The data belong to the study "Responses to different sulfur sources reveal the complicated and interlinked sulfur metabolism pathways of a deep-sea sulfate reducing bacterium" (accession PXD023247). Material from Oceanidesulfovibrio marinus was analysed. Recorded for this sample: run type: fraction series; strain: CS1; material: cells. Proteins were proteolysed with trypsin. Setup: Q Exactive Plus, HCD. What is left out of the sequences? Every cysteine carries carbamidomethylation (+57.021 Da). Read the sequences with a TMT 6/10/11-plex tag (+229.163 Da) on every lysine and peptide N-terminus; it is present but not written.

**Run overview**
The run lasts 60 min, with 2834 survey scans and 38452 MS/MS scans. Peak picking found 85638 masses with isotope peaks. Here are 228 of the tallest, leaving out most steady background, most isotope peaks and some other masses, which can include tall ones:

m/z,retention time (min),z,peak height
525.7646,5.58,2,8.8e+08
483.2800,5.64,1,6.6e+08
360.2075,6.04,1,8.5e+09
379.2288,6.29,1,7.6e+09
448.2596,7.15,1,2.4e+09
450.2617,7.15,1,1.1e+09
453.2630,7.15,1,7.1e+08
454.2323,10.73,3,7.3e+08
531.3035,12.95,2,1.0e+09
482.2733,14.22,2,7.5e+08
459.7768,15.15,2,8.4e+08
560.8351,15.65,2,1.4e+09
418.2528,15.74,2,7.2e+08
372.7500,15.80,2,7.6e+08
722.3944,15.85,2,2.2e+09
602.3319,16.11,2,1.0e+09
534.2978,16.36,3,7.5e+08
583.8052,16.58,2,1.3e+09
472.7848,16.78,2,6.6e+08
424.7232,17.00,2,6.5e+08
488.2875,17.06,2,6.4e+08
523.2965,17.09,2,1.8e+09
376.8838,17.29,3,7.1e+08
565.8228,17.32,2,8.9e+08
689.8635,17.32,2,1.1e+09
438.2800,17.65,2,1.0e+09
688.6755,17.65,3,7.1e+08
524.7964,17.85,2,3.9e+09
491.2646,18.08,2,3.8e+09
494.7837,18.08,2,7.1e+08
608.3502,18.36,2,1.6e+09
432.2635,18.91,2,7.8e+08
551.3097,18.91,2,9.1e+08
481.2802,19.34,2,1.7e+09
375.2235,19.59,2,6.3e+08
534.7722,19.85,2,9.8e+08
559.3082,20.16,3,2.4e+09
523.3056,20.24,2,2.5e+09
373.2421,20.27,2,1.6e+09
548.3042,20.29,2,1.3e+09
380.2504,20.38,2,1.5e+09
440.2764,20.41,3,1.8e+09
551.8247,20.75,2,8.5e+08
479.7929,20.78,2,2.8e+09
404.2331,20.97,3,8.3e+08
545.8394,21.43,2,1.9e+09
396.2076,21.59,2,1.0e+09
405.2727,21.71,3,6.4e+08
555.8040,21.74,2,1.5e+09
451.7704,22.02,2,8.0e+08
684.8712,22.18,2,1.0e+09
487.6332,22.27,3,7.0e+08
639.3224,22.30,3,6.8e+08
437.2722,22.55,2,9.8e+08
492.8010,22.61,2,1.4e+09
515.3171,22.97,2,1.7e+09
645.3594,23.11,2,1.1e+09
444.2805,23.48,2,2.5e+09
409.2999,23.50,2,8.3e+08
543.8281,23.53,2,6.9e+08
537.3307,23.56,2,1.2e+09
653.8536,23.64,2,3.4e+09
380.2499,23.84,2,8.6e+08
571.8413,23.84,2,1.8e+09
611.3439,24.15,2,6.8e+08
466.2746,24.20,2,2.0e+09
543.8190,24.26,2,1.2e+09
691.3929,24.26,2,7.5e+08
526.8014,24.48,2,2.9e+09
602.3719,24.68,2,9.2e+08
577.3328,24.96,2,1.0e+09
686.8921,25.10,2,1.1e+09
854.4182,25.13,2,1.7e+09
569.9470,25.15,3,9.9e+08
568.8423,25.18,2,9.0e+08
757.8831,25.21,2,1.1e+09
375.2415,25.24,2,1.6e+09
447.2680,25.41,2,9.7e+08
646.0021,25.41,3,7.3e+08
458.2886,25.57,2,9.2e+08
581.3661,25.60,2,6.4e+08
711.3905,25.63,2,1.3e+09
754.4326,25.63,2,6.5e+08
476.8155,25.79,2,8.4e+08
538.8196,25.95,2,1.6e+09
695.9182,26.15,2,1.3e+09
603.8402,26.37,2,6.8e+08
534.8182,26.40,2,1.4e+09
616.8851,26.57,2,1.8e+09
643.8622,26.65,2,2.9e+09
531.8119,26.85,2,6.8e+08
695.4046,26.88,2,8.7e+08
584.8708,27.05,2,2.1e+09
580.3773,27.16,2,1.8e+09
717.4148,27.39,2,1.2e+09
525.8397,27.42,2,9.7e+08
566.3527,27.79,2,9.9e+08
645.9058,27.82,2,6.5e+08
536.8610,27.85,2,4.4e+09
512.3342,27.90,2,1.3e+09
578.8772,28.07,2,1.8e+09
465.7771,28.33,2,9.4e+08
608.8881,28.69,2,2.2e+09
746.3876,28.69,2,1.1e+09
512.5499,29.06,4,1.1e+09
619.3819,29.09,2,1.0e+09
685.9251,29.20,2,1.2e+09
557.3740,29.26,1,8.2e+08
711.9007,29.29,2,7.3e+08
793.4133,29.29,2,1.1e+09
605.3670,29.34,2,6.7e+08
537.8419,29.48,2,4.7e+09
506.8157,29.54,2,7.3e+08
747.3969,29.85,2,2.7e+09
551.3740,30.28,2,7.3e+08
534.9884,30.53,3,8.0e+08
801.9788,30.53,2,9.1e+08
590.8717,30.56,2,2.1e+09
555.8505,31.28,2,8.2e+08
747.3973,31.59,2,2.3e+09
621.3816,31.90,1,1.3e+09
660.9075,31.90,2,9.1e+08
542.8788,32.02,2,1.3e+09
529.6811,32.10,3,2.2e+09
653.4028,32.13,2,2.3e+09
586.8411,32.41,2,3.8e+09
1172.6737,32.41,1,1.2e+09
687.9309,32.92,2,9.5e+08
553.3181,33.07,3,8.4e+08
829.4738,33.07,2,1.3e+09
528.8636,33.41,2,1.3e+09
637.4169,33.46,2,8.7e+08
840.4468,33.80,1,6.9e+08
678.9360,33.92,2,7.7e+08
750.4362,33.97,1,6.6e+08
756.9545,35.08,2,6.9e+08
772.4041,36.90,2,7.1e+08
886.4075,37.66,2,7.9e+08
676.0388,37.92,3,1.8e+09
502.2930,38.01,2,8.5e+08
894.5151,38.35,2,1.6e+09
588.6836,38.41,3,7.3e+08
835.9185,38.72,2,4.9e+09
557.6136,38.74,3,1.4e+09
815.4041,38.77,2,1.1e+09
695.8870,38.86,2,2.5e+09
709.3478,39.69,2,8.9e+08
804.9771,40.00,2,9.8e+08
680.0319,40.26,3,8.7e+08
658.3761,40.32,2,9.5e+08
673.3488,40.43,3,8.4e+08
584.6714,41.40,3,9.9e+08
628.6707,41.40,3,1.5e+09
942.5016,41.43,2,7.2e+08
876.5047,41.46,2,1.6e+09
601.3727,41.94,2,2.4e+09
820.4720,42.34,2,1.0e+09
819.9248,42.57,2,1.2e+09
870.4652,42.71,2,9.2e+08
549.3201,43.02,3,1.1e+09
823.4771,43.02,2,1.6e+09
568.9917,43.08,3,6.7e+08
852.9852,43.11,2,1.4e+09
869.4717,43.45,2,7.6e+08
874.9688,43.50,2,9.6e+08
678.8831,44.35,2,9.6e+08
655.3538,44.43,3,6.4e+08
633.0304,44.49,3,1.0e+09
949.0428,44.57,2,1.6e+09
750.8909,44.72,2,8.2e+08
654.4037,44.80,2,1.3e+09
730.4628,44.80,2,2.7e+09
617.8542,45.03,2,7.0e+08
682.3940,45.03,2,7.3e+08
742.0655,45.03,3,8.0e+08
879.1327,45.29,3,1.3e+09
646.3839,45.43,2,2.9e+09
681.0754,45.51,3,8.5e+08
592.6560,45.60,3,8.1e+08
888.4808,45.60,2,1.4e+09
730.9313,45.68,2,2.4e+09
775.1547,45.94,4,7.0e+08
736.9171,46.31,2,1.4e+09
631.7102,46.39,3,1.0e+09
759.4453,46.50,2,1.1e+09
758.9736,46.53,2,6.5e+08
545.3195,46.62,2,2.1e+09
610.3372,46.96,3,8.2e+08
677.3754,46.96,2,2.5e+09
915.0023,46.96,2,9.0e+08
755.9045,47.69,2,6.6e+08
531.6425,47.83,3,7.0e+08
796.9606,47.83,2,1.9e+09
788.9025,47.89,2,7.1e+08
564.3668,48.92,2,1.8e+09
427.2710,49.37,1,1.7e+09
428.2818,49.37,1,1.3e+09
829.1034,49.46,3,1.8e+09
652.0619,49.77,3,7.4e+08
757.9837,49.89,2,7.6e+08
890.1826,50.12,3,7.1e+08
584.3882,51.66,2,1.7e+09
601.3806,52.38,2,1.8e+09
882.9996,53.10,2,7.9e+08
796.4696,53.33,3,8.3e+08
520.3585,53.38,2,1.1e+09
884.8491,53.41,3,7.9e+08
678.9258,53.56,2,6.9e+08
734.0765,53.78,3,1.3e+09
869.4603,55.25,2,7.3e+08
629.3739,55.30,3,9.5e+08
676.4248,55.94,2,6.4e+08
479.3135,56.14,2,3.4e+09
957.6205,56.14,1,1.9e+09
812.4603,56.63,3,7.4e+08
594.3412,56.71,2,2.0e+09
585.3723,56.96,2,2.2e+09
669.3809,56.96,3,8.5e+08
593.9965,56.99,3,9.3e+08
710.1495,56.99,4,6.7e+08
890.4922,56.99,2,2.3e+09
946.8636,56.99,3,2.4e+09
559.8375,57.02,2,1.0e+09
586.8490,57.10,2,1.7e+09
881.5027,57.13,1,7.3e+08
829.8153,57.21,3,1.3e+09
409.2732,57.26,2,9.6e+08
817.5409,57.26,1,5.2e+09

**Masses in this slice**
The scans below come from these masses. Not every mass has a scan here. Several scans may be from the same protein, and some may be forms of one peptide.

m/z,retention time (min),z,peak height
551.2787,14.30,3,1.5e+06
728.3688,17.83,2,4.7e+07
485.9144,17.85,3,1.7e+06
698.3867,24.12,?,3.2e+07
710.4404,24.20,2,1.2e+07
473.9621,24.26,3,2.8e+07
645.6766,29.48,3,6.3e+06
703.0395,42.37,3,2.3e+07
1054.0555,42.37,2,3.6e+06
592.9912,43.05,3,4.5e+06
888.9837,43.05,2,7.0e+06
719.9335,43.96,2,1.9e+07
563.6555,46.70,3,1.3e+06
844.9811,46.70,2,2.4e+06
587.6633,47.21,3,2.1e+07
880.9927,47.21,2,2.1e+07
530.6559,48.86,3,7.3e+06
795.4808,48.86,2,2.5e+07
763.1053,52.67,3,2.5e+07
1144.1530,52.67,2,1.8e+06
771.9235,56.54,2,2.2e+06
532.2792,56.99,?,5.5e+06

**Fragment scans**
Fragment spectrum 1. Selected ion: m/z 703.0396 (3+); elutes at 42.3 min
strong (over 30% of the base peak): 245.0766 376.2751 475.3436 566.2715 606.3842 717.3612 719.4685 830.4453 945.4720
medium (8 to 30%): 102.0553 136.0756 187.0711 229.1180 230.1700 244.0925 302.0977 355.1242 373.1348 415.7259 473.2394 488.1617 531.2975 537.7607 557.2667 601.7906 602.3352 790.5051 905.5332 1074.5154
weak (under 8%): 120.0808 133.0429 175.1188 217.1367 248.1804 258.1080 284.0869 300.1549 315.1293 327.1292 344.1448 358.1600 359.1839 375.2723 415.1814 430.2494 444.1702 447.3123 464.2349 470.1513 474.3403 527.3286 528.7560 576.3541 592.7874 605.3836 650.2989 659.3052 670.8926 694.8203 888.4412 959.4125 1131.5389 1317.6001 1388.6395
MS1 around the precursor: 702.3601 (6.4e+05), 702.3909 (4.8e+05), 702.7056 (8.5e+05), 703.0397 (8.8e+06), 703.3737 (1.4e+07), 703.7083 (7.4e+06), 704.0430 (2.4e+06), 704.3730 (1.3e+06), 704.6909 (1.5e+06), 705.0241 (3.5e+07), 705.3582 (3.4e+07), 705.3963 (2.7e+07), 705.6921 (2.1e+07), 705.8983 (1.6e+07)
Peak assignments: 376.28 = y1; 475.34 = y2; 606.38 = y3; 719.47 = y4; 790.51 = y5; 905.53 = y6; 430.25 = b2; 531.30 = b3; 602.34 = b4; 717.36 = b5; 830.45 = b6; 945.47 = b7; 1074.52 = b8; 1131.54 = b9; 1317.60 = b11; 1388.64 = b12; 187.07 = internal-AD; 229.12 = internal-DL; 244.09 = internal-GAD; 245.08 = internal-DE; 258.11 = internal-EGA; 284.09 = internal-DEG-18; 300.15 = internal-ADL; 302.10 = internal-DEG; 315.13 = internal-GADA; 344.14 = internal-DLD; 358.16 = internal-LDE; 373.13 = internal-DEGA; 415.18 = internal-ADLD; 102.06 = Imm-E; 230.17 = whole tag
Assignment: EATADLDEGADALMVK (confidence 98%)
From: Delta-aminolevulinic acid dehydratase (hemB, A0A6P1ZKU2)

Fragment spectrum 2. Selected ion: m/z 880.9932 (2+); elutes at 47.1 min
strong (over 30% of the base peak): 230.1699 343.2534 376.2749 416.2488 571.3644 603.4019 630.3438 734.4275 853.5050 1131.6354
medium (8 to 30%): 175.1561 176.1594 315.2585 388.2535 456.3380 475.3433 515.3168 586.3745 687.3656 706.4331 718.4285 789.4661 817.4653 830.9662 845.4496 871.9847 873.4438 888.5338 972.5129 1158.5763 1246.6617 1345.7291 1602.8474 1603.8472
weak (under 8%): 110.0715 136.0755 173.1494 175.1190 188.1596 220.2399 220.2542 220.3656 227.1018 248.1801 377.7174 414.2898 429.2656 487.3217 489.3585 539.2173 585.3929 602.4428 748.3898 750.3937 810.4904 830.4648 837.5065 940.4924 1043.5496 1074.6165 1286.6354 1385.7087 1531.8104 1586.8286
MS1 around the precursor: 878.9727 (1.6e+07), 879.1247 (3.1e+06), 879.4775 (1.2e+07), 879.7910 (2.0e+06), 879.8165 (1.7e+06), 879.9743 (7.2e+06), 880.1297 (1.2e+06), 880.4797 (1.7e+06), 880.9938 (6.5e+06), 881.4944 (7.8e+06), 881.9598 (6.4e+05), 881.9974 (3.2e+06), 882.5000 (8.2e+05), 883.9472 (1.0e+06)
Peak assignments: 376.27 = y1; 475.34 = y2; 603.40 = y3; 718.43 = y4; 789.47 = y5; 888.53 = y6; 1074.62 = y7; 1131.64 = y8; 1246.66 = y9; 1345.73 = y10; 416.25 = b1; 515.32 = b2; 630.34 = b3; 687.37 = b4; 873.44 = b5; 972.51 = b6; 1043.55 = b7; 1158.58 = b8; 1286.64 = b9; 1385.71 = b10; 585.39 = y3-18; 586.37 = y3-17; 388.25 = a1; 487.32 = a2; 845.45 = a5; 871.98 = p-18^2; 230.17 = whole tag
Assignment: WVDGWVADQVK (confidence 99%)
From: ABC transporter substrate-binding protein (E8L03_02155, A0ABX6NB33)

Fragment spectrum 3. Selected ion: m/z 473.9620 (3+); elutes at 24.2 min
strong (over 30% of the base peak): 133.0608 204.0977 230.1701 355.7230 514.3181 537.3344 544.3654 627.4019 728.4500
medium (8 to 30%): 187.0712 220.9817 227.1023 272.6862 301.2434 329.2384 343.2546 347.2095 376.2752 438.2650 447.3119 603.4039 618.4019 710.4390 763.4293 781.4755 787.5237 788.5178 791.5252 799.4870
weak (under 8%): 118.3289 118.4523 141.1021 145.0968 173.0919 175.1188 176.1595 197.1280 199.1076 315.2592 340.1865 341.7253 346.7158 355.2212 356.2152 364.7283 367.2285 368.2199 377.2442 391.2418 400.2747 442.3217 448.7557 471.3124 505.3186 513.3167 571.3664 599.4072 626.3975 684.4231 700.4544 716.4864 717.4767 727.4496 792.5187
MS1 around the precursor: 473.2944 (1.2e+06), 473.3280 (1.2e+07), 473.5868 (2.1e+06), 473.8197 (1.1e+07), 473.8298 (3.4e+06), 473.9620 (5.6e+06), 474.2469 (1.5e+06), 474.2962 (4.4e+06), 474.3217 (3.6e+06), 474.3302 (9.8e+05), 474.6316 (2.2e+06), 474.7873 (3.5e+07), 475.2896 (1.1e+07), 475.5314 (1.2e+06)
Peak assignments: 376.28 = y1; 447.31 = y2; 544.37 = y3; 272.69 = y3^2; 367.23 = b1; 438.27 = b2; 537.33 = b3; 763.43 = b5; 710.44 = p^2; 230.17 = whole tag
Assignment: HAVPEIPAK (confidence 99%)
From: ABC transporter substrate-binding protein (E8L03_02155, A0ABX6NB33)

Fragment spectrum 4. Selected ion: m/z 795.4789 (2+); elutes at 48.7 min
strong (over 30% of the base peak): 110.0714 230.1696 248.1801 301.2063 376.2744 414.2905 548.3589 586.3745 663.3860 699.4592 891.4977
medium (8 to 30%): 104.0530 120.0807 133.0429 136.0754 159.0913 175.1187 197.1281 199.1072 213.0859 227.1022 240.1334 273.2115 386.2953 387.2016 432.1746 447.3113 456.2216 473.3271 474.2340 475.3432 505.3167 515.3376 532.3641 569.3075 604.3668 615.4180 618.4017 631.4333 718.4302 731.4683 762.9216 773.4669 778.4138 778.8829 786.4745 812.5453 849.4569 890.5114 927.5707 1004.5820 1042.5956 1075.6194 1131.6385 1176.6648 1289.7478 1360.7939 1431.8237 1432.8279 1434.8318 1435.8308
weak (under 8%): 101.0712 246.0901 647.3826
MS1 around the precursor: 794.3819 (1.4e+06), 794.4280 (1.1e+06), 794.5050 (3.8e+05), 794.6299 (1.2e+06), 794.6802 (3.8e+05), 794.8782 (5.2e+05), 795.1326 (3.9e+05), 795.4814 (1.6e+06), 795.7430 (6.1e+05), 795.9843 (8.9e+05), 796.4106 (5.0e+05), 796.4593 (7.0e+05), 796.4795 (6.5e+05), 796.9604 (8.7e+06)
Peak assignments: 376.27 = y1; 447.31 = y2; 548.36 = y3; 663.39 = y4; 778.41 = y5; 891.50 = y6; 1004.58 = y7; 1075.62 = y8; 1176.66 = y9; 1289.75 = y10; 301.21 = b1; 414.29 = b2; 515.34 = b3; 586.37 = b4; 699.46 = b5; 812.55 = b6; 927.57 = b7; 1042.60 = b8; 273.21 = a1; 386.30 = a2; 786.47 = p-18^2; 230.17 = whole tag
Assignment: ALTALLDDTAK (confidence 99%)
From: Uncharacterized protein (DQK91_13835, A0A6P1ZE94)

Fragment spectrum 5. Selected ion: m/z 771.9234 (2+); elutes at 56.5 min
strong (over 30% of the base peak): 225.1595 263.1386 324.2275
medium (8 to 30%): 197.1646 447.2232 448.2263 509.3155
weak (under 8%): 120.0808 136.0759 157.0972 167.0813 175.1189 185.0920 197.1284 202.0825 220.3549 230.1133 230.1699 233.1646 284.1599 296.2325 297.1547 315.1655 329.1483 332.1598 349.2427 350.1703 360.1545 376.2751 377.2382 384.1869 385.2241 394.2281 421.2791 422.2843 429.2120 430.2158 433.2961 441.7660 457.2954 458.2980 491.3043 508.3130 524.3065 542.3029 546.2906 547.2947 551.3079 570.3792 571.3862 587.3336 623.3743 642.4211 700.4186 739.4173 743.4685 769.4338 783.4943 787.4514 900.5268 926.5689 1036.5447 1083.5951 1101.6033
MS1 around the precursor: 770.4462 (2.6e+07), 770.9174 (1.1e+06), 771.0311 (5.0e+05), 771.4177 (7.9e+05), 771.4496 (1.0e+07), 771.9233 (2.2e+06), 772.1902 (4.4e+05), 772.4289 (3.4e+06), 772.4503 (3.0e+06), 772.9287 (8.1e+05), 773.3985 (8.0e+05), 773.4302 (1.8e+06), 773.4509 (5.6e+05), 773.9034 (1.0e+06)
Peak assignments: 329.15 = y2; 587.33 = b4; 700.42 = b5; 787.45 = b6; 900.53 = b7; 1101.60 = b9; 769.43 = b6-18; 1083.60 = b9-18; 120.08 = Imm-F; 136.08 = Imm-Y; 230.17 = whole tag
Assignment: ASQALSLNSLFY (confidence 85%)
From: Uncharacterized protein (DQK91_13835, A0A6P1ZE94)

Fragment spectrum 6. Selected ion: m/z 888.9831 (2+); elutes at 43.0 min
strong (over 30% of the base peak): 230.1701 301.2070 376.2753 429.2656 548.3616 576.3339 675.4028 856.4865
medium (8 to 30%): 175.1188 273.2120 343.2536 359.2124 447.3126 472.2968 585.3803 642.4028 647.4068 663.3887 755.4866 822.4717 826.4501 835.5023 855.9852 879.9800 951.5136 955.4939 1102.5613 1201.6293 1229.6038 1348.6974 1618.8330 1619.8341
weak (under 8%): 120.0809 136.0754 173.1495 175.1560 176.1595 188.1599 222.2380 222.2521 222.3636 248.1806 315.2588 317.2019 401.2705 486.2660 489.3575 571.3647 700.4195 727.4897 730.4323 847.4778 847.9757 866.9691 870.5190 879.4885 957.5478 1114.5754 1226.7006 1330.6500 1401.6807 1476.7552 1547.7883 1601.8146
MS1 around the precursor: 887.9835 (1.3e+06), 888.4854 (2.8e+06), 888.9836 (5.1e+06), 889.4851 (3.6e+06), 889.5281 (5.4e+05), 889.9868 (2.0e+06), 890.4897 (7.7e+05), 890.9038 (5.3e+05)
Peak assignments: 376.28 = y1; 447.31 = y2; 548.36 = y3; 663.39 = y4; 826.45 = y5; 955.49 = y6; 1102.56 = y7; 1201.63 = y8; 1348.70 = y9; 1476.76 = y10; 301.21 = b1; 429.27 = b2; 576.33 = b3; 675.40 = b4; 822.47 = b5; 951.51 = b6; 1114.58 = b7; 1229.60 = b8; 1330.65 = b9; 1401.68 = b10; 273.21 = a1; 401.27 = a2; 647.41 = a4; 879.98 = p-18^2; 120.08 = Imm-F; 136.08 = Imm-Y; 230.17 = whole tag
Assignment: AQFVFEYDTAK (confidence 99%)
From: ABC transporter substrate-binding protein (E8L03_02155, A0ABX6NB33)

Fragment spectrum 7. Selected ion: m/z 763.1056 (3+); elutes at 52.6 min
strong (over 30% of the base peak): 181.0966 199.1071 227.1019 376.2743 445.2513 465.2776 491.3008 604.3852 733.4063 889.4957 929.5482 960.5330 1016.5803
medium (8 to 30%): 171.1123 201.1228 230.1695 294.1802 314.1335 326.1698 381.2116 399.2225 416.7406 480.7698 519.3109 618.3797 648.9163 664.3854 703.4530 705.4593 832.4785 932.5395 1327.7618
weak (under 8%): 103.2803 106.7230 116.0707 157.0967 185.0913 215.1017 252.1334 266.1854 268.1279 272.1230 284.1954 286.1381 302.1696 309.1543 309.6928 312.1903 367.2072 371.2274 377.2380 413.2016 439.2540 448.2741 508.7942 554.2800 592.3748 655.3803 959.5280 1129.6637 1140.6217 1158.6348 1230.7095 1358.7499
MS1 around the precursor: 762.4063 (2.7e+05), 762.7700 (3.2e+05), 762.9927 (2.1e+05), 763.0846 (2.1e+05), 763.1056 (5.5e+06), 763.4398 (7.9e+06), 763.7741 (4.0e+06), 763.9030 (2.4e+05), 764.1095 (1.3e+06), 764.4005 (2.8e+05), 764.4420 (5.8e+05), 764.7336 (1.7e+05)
Peak assignments: 376.27 = y1; 491.30 = y2; 604.39 = y3; 703.45 = y4; 929.55 = y6; 465.28 = y6^2; 1016.58 = y7; 508.79 = y7^2; 1129.66 = y8; 1230.71 = y9; 1327.76 = y10; 664.39 = y10^2; 377.24 = b1; 448.27 = b2; 519.31 = b3; 618.38 = b4; 733.41 = b5; 832.48 = b6; 889.50 = b7; 960.53 = b8; 1158.63 = b10; 1358.75 = b12; 294.18 = y3-17^2; 655.38 = y10-18^2; 1140.62 = b10-18; 932.54 = a8; 157.10 = internal-VG; 171.11 = internal-AV; 181.10 = internal-PT-18; 185.09 = internal-SP; 199.11 = internal-PT; 201.12 = internal-LS; 215.10 = internal-VD; 227.10 = internal-PE; 272.12 = internal-DVG; 286.14 = internal-AVD; 302.17 = internal-TLS; 312.19 = internal-PTL; 314.13 = internal-SPE; 326.17 = internal-PEV; 399.22 = internal-PTLS; 413.20 = internal-SPEV; 439.25 = internal-PEVL; 554.28 = internal-PEVLD; 230.17 = whole tag
Assignment: FAAVDVGAPTLSPEVLDK (confidence 99%)
From: ABC transporter substrate-binding protein (E8L03_02155, A0ABX6NB33)

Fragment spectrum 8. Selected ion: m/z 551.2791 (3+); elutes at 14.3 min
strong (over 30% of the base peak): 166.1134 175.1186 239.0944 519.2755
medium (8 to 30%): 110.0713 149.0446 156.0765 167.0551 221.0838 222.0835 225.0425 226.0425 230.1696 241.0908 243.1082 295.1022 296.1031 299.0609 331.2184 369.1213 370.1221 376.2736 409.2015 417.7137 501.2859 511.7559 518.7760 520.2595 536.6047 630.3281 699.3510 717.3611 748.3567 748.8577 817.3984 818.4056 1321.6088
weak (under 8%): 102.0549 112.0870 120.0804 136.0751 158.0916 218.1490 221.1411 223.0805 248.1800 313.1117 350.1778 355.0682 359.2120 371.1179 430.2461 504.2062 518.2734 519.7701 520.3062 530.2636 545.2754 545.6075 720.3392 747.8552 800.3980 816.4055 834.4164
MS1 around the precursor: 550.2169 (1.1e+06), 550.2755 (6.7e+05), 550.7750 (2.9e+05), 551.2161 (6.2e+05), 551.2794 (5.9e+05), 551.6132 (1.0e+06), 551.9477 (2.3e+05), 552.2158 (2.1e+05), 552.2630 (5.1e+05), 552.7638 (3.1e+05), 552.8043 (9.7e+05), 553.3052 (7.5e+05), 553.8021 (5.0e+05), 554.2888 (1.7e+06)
Peak assignments: 175.12 = y1; 331.22 = y2; 166.11 = y2^2; 834.42 = y7; 417.71 = y7^2; 511.76 = y9^2; 359.21 = b1; 430.25 = b2; 501.29 = b3; 630.33 = b4; 717.36 = b5; 818.41 = b6; 1321.61 = b11; 158.09 = y1-17; 720.34 = y6-17; 816.41 = y7-18; 817.40 = y7-17; 409.20 = y7-17^2; 699.35 = b5-18; 800.40 = b6-18; 545.28 = p-18^3; 545.61 = p-17^3; 504.21 = internal-PSFGD; 102.05 = Imm-E; 112.09 = Imm-R-17; 120.08 = Imm-F; 230.17 = whole tag
Assignment: EAAESTPSFGDRR (confidence 99%)
From: Delta-aminolevulinic acid dehydratase (hemB, A0A6P1ZKU2)

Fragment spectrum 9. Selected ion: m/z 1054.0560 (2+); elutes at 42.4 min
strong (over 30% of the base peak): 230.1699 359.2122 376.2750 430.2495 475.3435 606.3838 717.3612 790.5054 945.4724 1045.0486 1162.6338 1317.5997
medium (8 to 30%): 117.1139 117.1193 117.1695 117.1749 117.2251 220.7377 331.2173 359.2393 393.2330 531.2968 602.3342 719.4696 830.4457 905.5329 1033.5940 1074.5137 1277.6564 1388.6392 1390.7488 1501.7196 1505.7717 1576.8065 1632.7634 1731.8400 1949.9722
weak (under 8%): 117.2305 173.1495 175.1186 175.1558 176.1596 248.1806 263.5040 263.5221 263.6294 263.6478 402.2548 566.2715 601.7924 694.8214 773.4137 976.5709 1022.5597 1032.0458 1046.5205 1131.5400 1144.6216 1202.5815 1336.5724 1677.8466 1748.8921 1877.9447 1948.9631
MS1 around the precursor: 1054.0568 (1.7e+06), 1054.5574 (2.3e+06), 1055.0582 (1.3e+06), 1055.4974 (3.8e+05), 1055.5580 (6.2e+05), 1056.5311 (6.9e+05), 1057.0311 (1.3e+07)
Same neutral mass as scan 1, at another charge and at about the same time. Recurring here: scan 1's b11, b12, y1, y2, y3, y4, y5 and y6.
Peak assignments: 376.28 = y1; 475.34 = y2; 606.38 = y3; 719.47 = y4; 790.51 = y5; 905.53 = y6; 976.57 = y7; 1033.59 = y8; 1162.63 = y9; 1277.66 = y10; 1390.75 = y11; 1505.77 = y12; 1576.81 = y13; 1677.85 = y14; 1748.89 = y15; 359.21 = b1; 430.25 = b2; 531.30 = b3; 602.33 = b4; 717.36 = b5; 830.45 = b6; 945.47 = b7; 1074.51 = b8; 1131.54 = b9; 1202.58 = b10; 1317.60 = b11; 1388.64 = b12; 1501.72 = b13; 1632.76 = b14; 1731.84 = b15; 1144.62 = y9-18; 331.22 = a1; 402.25 = a2; 1046.52 = a8; 1045.05 = p-18^2; 230.17 = whole tag
Assignment: EATADLDEGADALMVK (confidence 99%)
From: Delta-aminolevulinic acid dehydratase (hemB, A0A6P1ZKU2)

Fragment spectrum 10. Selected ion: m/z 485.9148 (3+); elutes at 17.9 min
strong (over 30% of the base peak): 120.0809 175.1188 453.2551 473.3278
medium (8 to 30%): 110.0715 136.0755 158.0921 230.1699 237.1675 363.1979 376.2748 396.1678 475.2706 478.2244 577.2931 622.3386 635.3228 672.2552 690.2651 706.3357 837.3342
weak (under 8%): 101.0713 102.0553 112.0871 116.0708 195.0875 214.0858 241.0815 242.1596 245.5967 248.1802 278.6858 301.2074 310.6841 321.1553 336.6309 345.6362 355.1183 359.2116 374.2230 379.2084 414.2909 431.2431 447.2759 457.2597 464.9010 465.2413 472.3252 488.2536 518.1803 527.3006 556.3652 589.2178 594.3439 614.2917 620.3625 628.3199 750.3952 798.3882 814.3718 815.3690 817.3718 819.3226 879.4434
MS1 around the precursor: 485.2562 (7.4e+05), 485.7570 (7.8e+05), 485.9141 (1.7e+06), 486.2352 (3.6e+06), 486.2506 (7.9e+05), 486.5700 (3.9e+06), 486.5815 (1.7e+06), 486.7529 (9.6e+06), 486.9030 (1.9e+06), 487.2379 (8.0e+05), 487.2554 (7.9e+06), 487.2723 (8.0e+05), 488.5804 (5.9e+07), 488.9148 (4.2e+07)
Peak assignments: 175.12 = y1; 363.20 = y3; 478.22 = y4; 577.29 = y5; 706.34 = y6; 374.22 = b2; 475.27 = b3; 622.34 = b4; 750.40 = b5; 879.44 = b6; 158.09 = y1-17; 817.37 = y7-17; 457.26 = b3-18; 447.28 = a3; 594.34 = a4; 101.07 = Imm-Q; 102.06 = Imm-E; 112.09 = Imm-R-17; 120.08 = Imm-F; 230.17 = whole tag
Assignment: SGTFQEVDSTR (confidence 99%)
From: TolA protein (E8L03_06080, A0ABX6NFF7)

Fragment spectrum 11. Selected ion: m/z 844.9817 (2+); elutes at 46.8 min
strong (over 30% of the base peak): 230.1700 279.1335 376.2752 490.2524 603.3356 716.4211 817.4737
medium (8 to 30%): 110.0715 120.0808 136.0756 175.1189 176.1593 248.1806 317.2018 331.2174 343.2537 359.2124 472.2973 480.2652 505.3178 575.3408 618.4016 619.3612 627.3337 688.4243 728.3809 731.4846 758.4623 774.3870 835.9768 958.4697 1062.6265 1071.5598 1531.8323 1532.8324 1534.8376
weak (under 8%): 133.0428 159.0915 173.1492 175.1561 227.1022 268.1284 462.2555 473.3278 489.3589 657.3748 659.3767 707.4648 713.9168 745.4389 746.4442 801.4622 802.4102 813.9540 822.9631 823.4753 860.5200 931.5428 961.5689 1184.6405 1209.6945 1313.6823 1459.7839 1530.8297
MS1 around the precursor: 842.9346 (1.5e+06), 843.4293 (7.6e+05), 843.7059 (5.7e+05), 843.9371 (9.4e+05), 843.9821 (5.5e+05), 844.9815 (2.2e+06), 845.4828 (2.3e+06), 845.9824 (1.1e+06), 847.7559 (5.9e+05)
Peak assignments: 376.28 = y1; 505.32 = y2; 618.40 = y3; 731.48 = y4; 860.52 = y5; 961.57 = y6; 1062.63 = y7; 1209.69 = y8; 317.20 = b1; 480.27 = b2; 627.33 = b3; 728.38 = b4; 958.47 = b6; 1071.56 = b7; 1184.64 = b8; 1313.68 = b9; 462.26 = b2-18; 835.98 = p-18^2; 120.08 = Imm-F; 136.08 = Imm-Y; 230.17 = whole tag
Assignment: SYFTTELLEK (confidence 99%)
From: Delta-aminolevulinic acid dehydratase (hemB, A0A6P1ZKU2)

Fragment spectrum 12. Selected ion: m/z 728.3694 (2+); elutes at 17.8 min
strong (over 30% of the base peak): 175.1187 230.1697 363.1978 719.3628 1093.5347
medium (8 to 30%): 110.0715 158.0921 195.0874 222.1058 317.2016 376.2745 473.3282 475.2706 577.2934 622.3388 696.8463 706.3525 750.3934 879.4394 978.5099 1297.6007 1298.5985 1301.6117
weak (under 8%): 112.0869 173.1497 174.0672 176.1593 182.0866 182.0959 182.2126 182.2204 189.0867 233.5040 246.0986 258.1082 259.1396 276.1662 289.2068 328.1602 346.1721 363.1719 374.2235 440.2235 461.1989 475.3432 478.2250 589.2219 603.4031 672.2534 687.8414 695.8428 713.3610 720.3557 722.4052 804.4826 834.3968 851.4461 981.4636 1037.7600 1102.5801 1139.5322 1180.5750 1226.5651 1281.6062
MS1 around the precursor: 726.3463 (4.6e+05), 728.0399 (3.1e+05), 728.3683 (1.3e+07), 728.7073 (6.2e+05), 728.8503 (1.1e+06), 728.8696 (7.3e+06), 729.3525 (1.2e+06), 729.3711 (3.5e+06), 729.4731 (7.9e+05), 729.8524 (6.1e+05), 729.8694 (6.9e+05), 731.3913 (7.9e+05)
The same neutral mass as scan 10, in a different charge state and at about the same time. Recurring here: scan 10's b3, b4, b5, b6, y1, y3, y4 and y5.
Peak assignments: 175.12 = y1; 276.17 = y2; 363.20 = y3; 478.23 = y4; 577.29 = y5; 834.40 = y7; 981.46 = y8; 1139.53 = y10; 317.20 = b1; 374.22 = b2; 475.27 = b3; 622.34 = b4; 750.39 = b5; 879.44 = b6; 978.51 = b7; 1093.53 = b8; 1180.58 = b9; 1281.61 = b10; 158.09 = y1-17; 259.14 = y2-17; 346.17 = y3-17; 461.20 = y4-17; 289.21 = a1; 722.41 = a5; 851.45 = a6; 719.36 = p-18^2; 189.09 = internal-ST; 258.11 = internal-QE; 112.09 = Imm-R-17; 230.17 = whole tag
Assignment: SGTFQEVDSTR (confidence 99%)
From: TolA protein (E8L03_06080, A0ABX6NFF7)

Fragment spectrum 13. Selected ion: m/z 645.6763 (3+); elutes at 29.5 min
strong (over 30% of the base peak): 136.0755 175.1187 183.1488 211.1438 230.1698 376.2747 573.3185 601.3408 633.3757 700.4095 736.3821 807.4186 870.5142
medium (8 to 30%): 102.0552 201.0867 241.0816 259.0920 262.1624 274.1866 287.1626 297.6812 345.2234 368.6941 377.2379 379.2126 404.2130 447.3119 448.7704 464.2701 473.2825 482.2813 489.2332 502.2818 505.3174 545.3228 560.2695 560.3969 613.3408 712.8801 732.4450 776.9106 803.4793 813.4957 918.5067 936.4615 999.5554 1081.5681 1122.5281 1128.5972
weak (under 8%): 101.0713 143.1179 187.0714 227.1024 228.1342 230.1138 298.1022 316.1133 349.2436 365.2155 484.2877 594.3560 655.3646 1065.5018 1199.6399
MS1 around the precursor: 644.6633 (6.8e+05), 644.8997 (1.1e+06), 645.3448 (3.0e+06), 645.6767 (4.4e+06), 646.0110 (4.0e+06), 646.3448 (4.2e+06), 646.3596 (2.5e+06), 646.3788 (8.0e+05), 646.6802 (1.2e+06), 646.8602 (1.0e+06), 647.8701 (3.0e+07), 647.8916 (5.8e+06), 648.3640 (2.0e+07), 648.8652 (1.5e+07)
Peak assignments: 175.12 = y1; 274.19 = y2; 345.22 = y3; 473.28 = y4; 601.34 = y5; 700.41 = y6; 813.50 = y7; 870.51 = y8; 999.56 = y9; 1128.60 = y10; 1199.64 = y11; 502.28 = b3; 573.32 = b4; 736.38 = b5; 807.42 = b6; 936.46 = b7; 1065.50 = b8; 1122.53 = b9; 545.32 = a4; 187.07 = internal-EG; 201.09 = internal-AE; 228.13 = internal-VQ; 241.08 = internal-EE-18; 259.09 = internal-EE; 298.10 = internal-EEG-18; 316.11 = internal-EEG; 101.07 = Imm-Q; 102.06 = Imm-E; 136.08 = Imm-Y; 230.17 = whole tag
Assignment: GSQAYAEEGIVQQAVR (confidence 99%)
From: Delta-aminolevulinic acid dehydratase (hemB, A0A6P1ZKU2)

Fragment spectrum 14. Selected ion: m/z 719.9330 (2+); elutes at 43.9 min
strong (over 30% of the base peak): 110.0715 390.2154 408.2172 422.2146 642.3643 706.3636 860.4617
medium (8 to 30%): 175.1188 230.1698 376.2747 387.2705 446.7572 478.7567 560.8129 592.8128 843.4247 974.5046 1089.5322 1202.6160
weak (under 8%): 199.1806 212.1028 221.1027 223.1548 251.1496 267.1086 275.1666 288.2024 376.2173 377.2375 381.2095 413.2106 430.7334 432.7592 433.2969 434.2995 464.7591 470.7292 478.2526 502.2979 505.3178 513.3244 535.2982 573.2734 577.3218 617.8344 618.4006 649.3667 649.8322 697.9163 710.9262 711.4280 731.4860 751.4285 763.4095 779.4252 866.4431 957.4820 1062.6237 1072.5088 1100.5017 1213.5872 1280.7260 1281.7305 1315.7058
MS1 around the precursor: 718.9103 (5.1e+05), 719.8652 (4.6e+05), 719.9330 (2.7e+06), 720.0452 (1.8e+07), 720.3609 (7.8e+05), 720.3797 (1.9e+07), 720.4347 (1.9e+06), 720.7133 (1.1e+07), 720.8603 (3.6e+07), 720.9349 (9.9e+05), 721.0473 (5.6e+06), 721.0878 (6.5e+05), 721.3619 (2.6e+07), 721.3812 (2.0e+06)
Compared with scan 11, this peptide measures about 250.10 Da lighter. Recurring here: scan 11's y1, y2, y3, y4 and y7. Shifted by that mass: scan 11's b3 to 377.24 (b1 here).
Peak assignments: 376.27 = y1; 505.32 = y2; 618.40 = y3; 731.49 = y4; 1062.62 = y7; 377.24 = b1; 710.93 = p-18^2; 230.17 = whole tag; 711.43 = p-18^2+i
Assignment: FTTELLEK (confidence 60%)
From: Delta-aminolevulinic acid dehydratase (hemB, A0A6P1ZKU2), if the peptide is right

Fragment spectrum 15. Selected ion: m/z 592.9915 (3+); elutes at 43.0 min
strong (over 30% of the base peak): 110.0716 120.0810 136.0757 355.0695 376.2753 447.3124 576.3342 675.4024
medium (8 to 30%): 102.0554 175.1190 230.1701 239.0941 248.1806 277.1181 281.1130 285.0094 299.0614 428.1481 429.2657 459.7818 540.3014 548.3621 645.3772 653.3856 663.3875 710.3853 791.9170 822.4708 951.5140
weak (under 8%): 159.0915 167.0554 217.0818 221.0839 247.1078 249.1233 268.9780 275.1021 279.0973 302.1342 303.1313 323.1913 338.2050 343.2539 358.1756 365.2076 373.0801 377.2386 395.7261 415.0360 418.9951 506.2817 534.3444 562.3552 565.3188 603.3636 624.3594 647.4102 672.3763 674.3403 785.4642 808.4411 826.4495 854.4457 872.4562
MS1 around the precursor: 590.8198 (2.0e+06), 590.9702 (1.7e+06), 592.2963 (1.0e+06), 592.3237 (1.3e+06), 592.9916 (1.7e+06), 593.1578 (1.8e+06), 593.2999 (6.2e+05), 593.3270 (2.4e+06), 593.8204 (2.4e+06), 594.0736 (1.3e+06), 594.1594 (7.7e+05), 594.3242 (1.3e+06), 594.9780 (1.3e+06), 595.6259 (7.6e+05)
Same neutral mass as scan 6, in a different charge state and at about the same time. Shared peaks include that scan's b4, b5, b6, y1, y2, y3, y4 and y5.
Peak assignments: 376.28 = y1; 447.31 = y2; 548.36 = y3; 663.39 = y4; 826.45 = y5; 429.27 = b2; 576.33 = b3; 675.40 = b4; 822.47 = b5; 951.51 = b6; 645.38 = y4-18; 323.19 = y4-18^2; 808.44 = y5-18; 647.41 = a4; 217.08 = internal-DT; 249.12 = internal-FE-28; 277.12 = internal-FE; 279.10 = internal-YD; 102.06 = Imm-E; 120.08 = Imm-F; 136.08 = Imm-Y; 230.17 = whole tag
Assignment: AQFVFEYDTAK (confidence 99%)
From: ABC transporter substrate-binding protein (E8L03_02155, A0ABX6NB33)

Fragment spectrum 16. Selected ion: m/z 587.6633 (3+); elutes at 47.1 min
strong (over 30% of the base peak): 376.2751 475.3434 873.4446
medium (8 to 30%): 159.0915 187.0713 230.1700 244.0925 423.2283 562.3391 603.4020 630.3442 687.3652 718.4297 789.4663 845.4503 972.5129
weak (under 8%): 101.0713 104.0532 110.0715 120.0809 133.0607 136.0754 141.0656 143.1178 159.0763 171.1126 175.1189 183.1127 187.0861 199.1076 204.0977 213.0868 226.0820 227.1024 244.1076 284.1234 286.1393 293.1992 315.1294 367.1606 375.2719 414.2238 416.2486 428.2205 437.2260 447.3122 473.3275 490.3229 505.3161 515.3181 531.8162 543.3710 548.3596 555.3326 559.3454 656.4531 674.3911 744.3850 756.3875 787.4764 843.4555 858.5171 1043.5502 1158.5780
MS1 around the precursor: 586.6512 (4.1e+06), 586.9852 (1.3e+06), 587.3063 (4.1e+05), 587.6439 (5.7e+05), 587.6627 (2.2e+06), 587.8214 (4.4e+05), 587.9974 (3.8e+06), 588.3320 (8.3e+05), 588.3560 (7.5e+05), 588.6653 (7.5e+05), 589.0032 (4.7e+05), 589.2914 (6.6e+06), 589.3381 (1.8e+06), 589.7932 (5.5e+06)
Same neutral mass as scan 2, at another charge and at about the same time. Recurring here: that scan's b6, b7, b8, y1, y2, y3, y4 and y5.
Peak assignments: 376.28 = y1; 475.34 = y2; 603.40 = y3; 718.43 = y4; 789.47 = y5; 416.25 = b1; 515.32 = b2; 630.34 = b3; 687.37 = b4; 873.44 = b5; 972.51 = b6; 1043.55 = b7; 1158.58 = b8; 845.45 = a5; 143.12 = internal-VA-28; 159.08 = internal-AD-28; 171.11 = internal-VA; 187.07 = internal-AD; 244.09 = internal-DQ; 244.11 = internal-GW; 286.14 = internal-VAD; 315.13 = internal-ADQ; 101.07 = Imm-Q; 159.09 = Imm-W; 230.17 = whole tag
Assignment: WVDGWVADQVK (confidence 99%)
From: ABC transporter substrate-binding protein (E8L03_02155, A0ABX6NB33)
Probable second peptide in the scan: LTETLAQDLTAK/3 at m/z 588.02, with 447.31 = y2; 548.36 = y3; 674.39 = b4; 787.48 = b5; 858.52 = b6

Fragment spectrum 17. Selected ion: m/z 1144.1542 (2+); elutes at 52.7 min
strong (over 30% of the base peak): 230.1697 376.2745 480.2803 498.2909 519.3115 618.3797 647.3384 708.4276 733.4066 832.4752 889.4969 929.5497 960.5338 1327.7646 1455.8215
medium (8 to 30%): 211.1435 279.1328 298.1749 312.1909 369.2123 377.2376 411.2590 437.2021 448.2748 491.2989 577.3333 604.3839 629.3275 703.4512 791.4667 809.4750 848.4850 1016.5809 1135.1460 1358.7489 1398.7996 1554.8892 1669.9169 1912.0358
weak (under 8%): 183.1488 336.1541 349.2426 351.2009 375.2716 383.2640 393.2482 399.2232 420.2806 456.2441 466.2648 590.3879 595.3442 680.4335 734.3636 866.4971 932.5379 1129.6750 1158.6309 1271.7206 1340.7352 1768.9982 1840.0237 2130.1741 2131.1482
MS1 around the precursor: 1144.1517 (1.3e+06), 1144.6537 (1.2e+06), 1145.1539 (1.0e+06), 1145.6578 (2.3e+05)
The same neutral mass as scan 7, at another charge and at about the same time. Shared peaks include scan 7's b12, y1, y2, y3, y4, y6, y7 and y10.
Peak assignments: 376.27 = y1; 491.30 = y2; 604.38 = y3; 703.45 = y4; 929.55 = y6; 1016.58 = y7; 1327.76 = y10; 1398.80 = y11; 1554.89 = y13; 1669.92 = y14; 1769.00 = y15; 1840.02 = y16; 377.24 = b1; 448.27 = b2; 519.31 = b3; 618.38 = b4; 733.41 = b5; 832.48 = b6; 889.50 = b7; 960.53 = b8; 1158.63 = b10; 1271.72 = b11; 1358.75 = b12; 1912.04 = b17; 1340.74 = b12-18; 349.24 = a1; 420.28 = a2; 590.39 = a4; 932.54 = a8; 1135.15 = p-18^2; 298.17 = internal-LSP; 312.19 = internal-PTL; 399.22 = internal-PTLS; 230.17 = whole tag
Assignment: FAAVDVGAPTLSPEVLDK (confidence 99%)
From: ABC transporter substrate-binding protein (E8L03_02155, A0ABX6NB33)

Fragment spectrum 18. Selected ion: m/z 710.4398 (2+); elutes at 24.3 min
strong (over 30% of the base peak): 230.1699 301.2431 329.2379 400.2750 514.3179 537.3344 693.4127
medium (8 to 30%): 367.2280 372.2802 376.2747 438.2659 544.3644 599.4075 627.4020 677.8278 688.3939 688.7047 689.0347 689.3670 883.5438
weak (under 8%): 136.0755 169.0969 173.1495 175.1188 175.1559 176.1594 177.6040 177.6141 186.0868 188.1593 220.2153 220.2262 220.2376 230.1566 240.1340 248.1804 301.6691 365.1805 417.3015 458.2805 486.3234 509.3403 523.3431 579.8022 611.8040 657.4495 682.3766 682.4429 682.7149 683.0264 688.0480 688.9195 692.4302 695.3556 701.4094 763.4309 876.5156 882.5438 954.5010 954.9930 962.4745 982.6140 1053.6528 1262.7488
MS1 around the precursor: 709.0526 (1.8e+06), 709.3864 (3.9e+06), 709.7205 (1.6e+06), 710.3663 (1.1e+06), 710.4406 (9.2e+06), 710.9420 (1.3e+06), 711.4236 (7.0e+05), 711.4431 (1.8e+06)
Same neutral mass as scan 3, at another charge and at about the same time. Recurring here: scan 3's b1, b2, b3, b5, y1 and y3.
Peak assignments: 376.27 = y1; 544.36 = y3; 657.45 = y4; 883.54 = y6; 982.61 = y7; 1053.65 = y8; 367.23 = b1; 438.27 = b2; 537.33 = b3; 763.43 = b5; 876.52 = b6; 509.34 = a3; 230.17 = whole tag
Assignment: HAVPEIPAK (confidence 99%)
From: ABC transporter substrate-binding protein (E8L03_02155, A0ABX6NB33)

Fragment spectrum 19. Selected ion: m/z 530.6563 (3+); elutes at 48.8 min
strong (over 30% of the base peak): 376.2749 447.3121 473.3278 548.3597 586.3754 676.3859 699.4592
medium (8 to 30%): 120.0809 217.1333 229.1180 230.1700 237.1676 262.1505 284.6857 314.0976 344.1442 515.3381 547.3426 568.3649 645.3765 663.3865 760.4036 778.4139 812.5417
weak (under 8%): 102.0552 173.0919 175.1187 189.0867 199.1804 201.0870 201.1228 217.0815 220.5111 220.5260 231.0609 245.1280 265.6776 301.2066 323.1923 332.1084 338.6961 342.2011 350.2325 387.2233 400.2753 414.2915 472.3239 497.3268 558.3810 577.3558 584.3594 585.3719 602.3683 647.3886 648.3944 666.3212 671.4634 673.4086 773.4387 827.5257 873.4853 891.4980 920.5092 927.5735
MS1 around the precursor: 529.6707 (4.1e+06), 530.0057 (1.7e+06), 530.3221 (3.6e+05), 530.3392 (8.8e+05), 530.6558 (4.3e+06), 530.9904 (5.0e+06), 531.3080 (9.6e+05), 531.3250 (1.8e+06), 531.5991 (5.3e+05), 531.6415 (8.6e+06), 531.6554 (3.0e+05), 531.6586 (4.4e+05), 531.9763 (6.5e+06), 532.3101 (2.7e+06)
Same neutral mass as scan 4, at another charge and at about the same time. Recurring here: scan 4's b6, b7, y1, y2, y3, y4, y5 and y6.
Peak assignments: 376.27 = y1; 447.31 = y2; 548.36 = y3; 663.39 = y4; 778.41 = y5; 891.50 = y6; 645.38 = y10^2; 301.21 = b1; 414.29 = b2; 515.34 = b3; 586.38 = b4; 699.46 = b5; 812.54 = b6; 927.57 = b7; 265.68 = y3-18^2; 323.19 = y4-18^2; 760.40 = y5-18; 873.49 = y6-18; 497.33 = b3-18; 568.36 = b4-18; 558.38 = a4; 671.46 = a5; 173.09 = internal-TA; 189.09 = internal-DT-28; 201.12 = internal-LD-28; 217.08 = internal-DT; 229.12 = internal-LD; 231.06 = internal-DD; 314.10 = internal-DDT-18; 332.11 = internal-DDT; 342.20 = internal-LLD; 344.14 = internal-LDD; 230.17 = whole tag
Assignment: ALTALLDDTAK (confidence 99%)
From: Uncharacterized protein (DQK91_13835, A0A6P1ZE94)

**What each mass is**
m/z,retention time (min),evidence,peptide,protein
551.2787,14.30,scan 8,EAAESTPSFGDRR,hemB
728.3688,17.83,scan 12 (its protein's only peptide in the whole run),SGTFQEVDSTR,TolA protein (A0ABX6NFF7) (rests on one peptide)
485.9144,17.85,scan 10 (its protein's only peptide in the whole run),SGTFQEVDSTR,TolA protein (A0ABX6NFF7) (rests on one peptide)
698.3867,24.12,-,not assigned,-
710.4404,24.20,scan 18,HAVPEIPAK,ABC transporter substrate-binding protein (A0ABX6NB33)
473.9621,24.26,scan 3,HAVPEIPAK,ABC transporter substrate-binding protein (A0ABX6NB33)
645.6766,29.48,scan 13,GSQAYAEEGIVQQAVR,hemB
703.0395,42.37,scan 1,EATADLDEGADALMVK,hemB
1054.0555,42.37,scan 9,EATADLDEGADALMVK,hemB
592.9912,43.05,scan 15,AQFVFEYDTAK,ABC transporter substrate-binding protein (A0ABX6NB33)
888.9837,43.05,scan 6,AQFVFEYDTAK,ABC transporter substrate-binding protein (A0ABX6NB33)
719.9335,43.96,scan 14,FTTELLEK (uncertain),"hemB, if the peptide is right"
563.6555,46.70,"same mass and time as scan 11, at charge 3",SYFTTELLEK,hemB
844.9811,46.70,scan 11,SYFTTELLEK,hemB
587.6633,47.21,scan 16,WVDGWVADQVK,ABC transporter substrate-binding protein (A0ABX6NB33)
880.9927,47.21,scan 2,WVDGWVADQVK,ABC transporter substrate-binding protein (A0ABX6NB33)
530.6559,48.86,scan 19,ALTALLDDTAK,Uncharacterized protein (A0A6P1ZE94)
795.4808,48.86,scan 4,ALTALLDDTAK,Uncharacterized protein (A0A6P1ZE94)
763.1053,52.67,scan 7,FAAVDVGAPTLSPEVLDK,ABC transporter substrate-binding protein (A0ABX6NB33)
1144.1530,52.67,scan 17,FAAVDVGAPTLSPEVLDK,ABC transporter substrate-binding protein (A0ABX6NB33)
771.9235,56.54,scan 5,ASQALSLNSLFY,Uncharacterized protein (A0A6P1ZE94)
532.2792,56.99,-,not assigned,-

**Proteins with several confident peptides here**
- Scans 1, 8, 9, 11 and 13: 4 peptides of Delta-aminolevulinic acid dehydratase (hemB, A0A6P1ZKU2). These scans cover residues 91-106, 208-220, 235-250 and 314-323 of its 329 residues. Scan 14 may belong here too.
- Scans 2, 3, 6, 7, 15, 16, 17 and 18: 4 peptides of ABC transporter substrate-binding protein (E8L03_02155, A0ABX6NB33). These scans cover residues 107-117, 208-218 and 411-437 of its 453 residues.
- Scans 4, 5 and 19: 2 peptides of Uncharacterized protein (DQK91_13835, A0A6P1ZE94). These scans cover residues 6-16 and 81-92 of its 123 residues.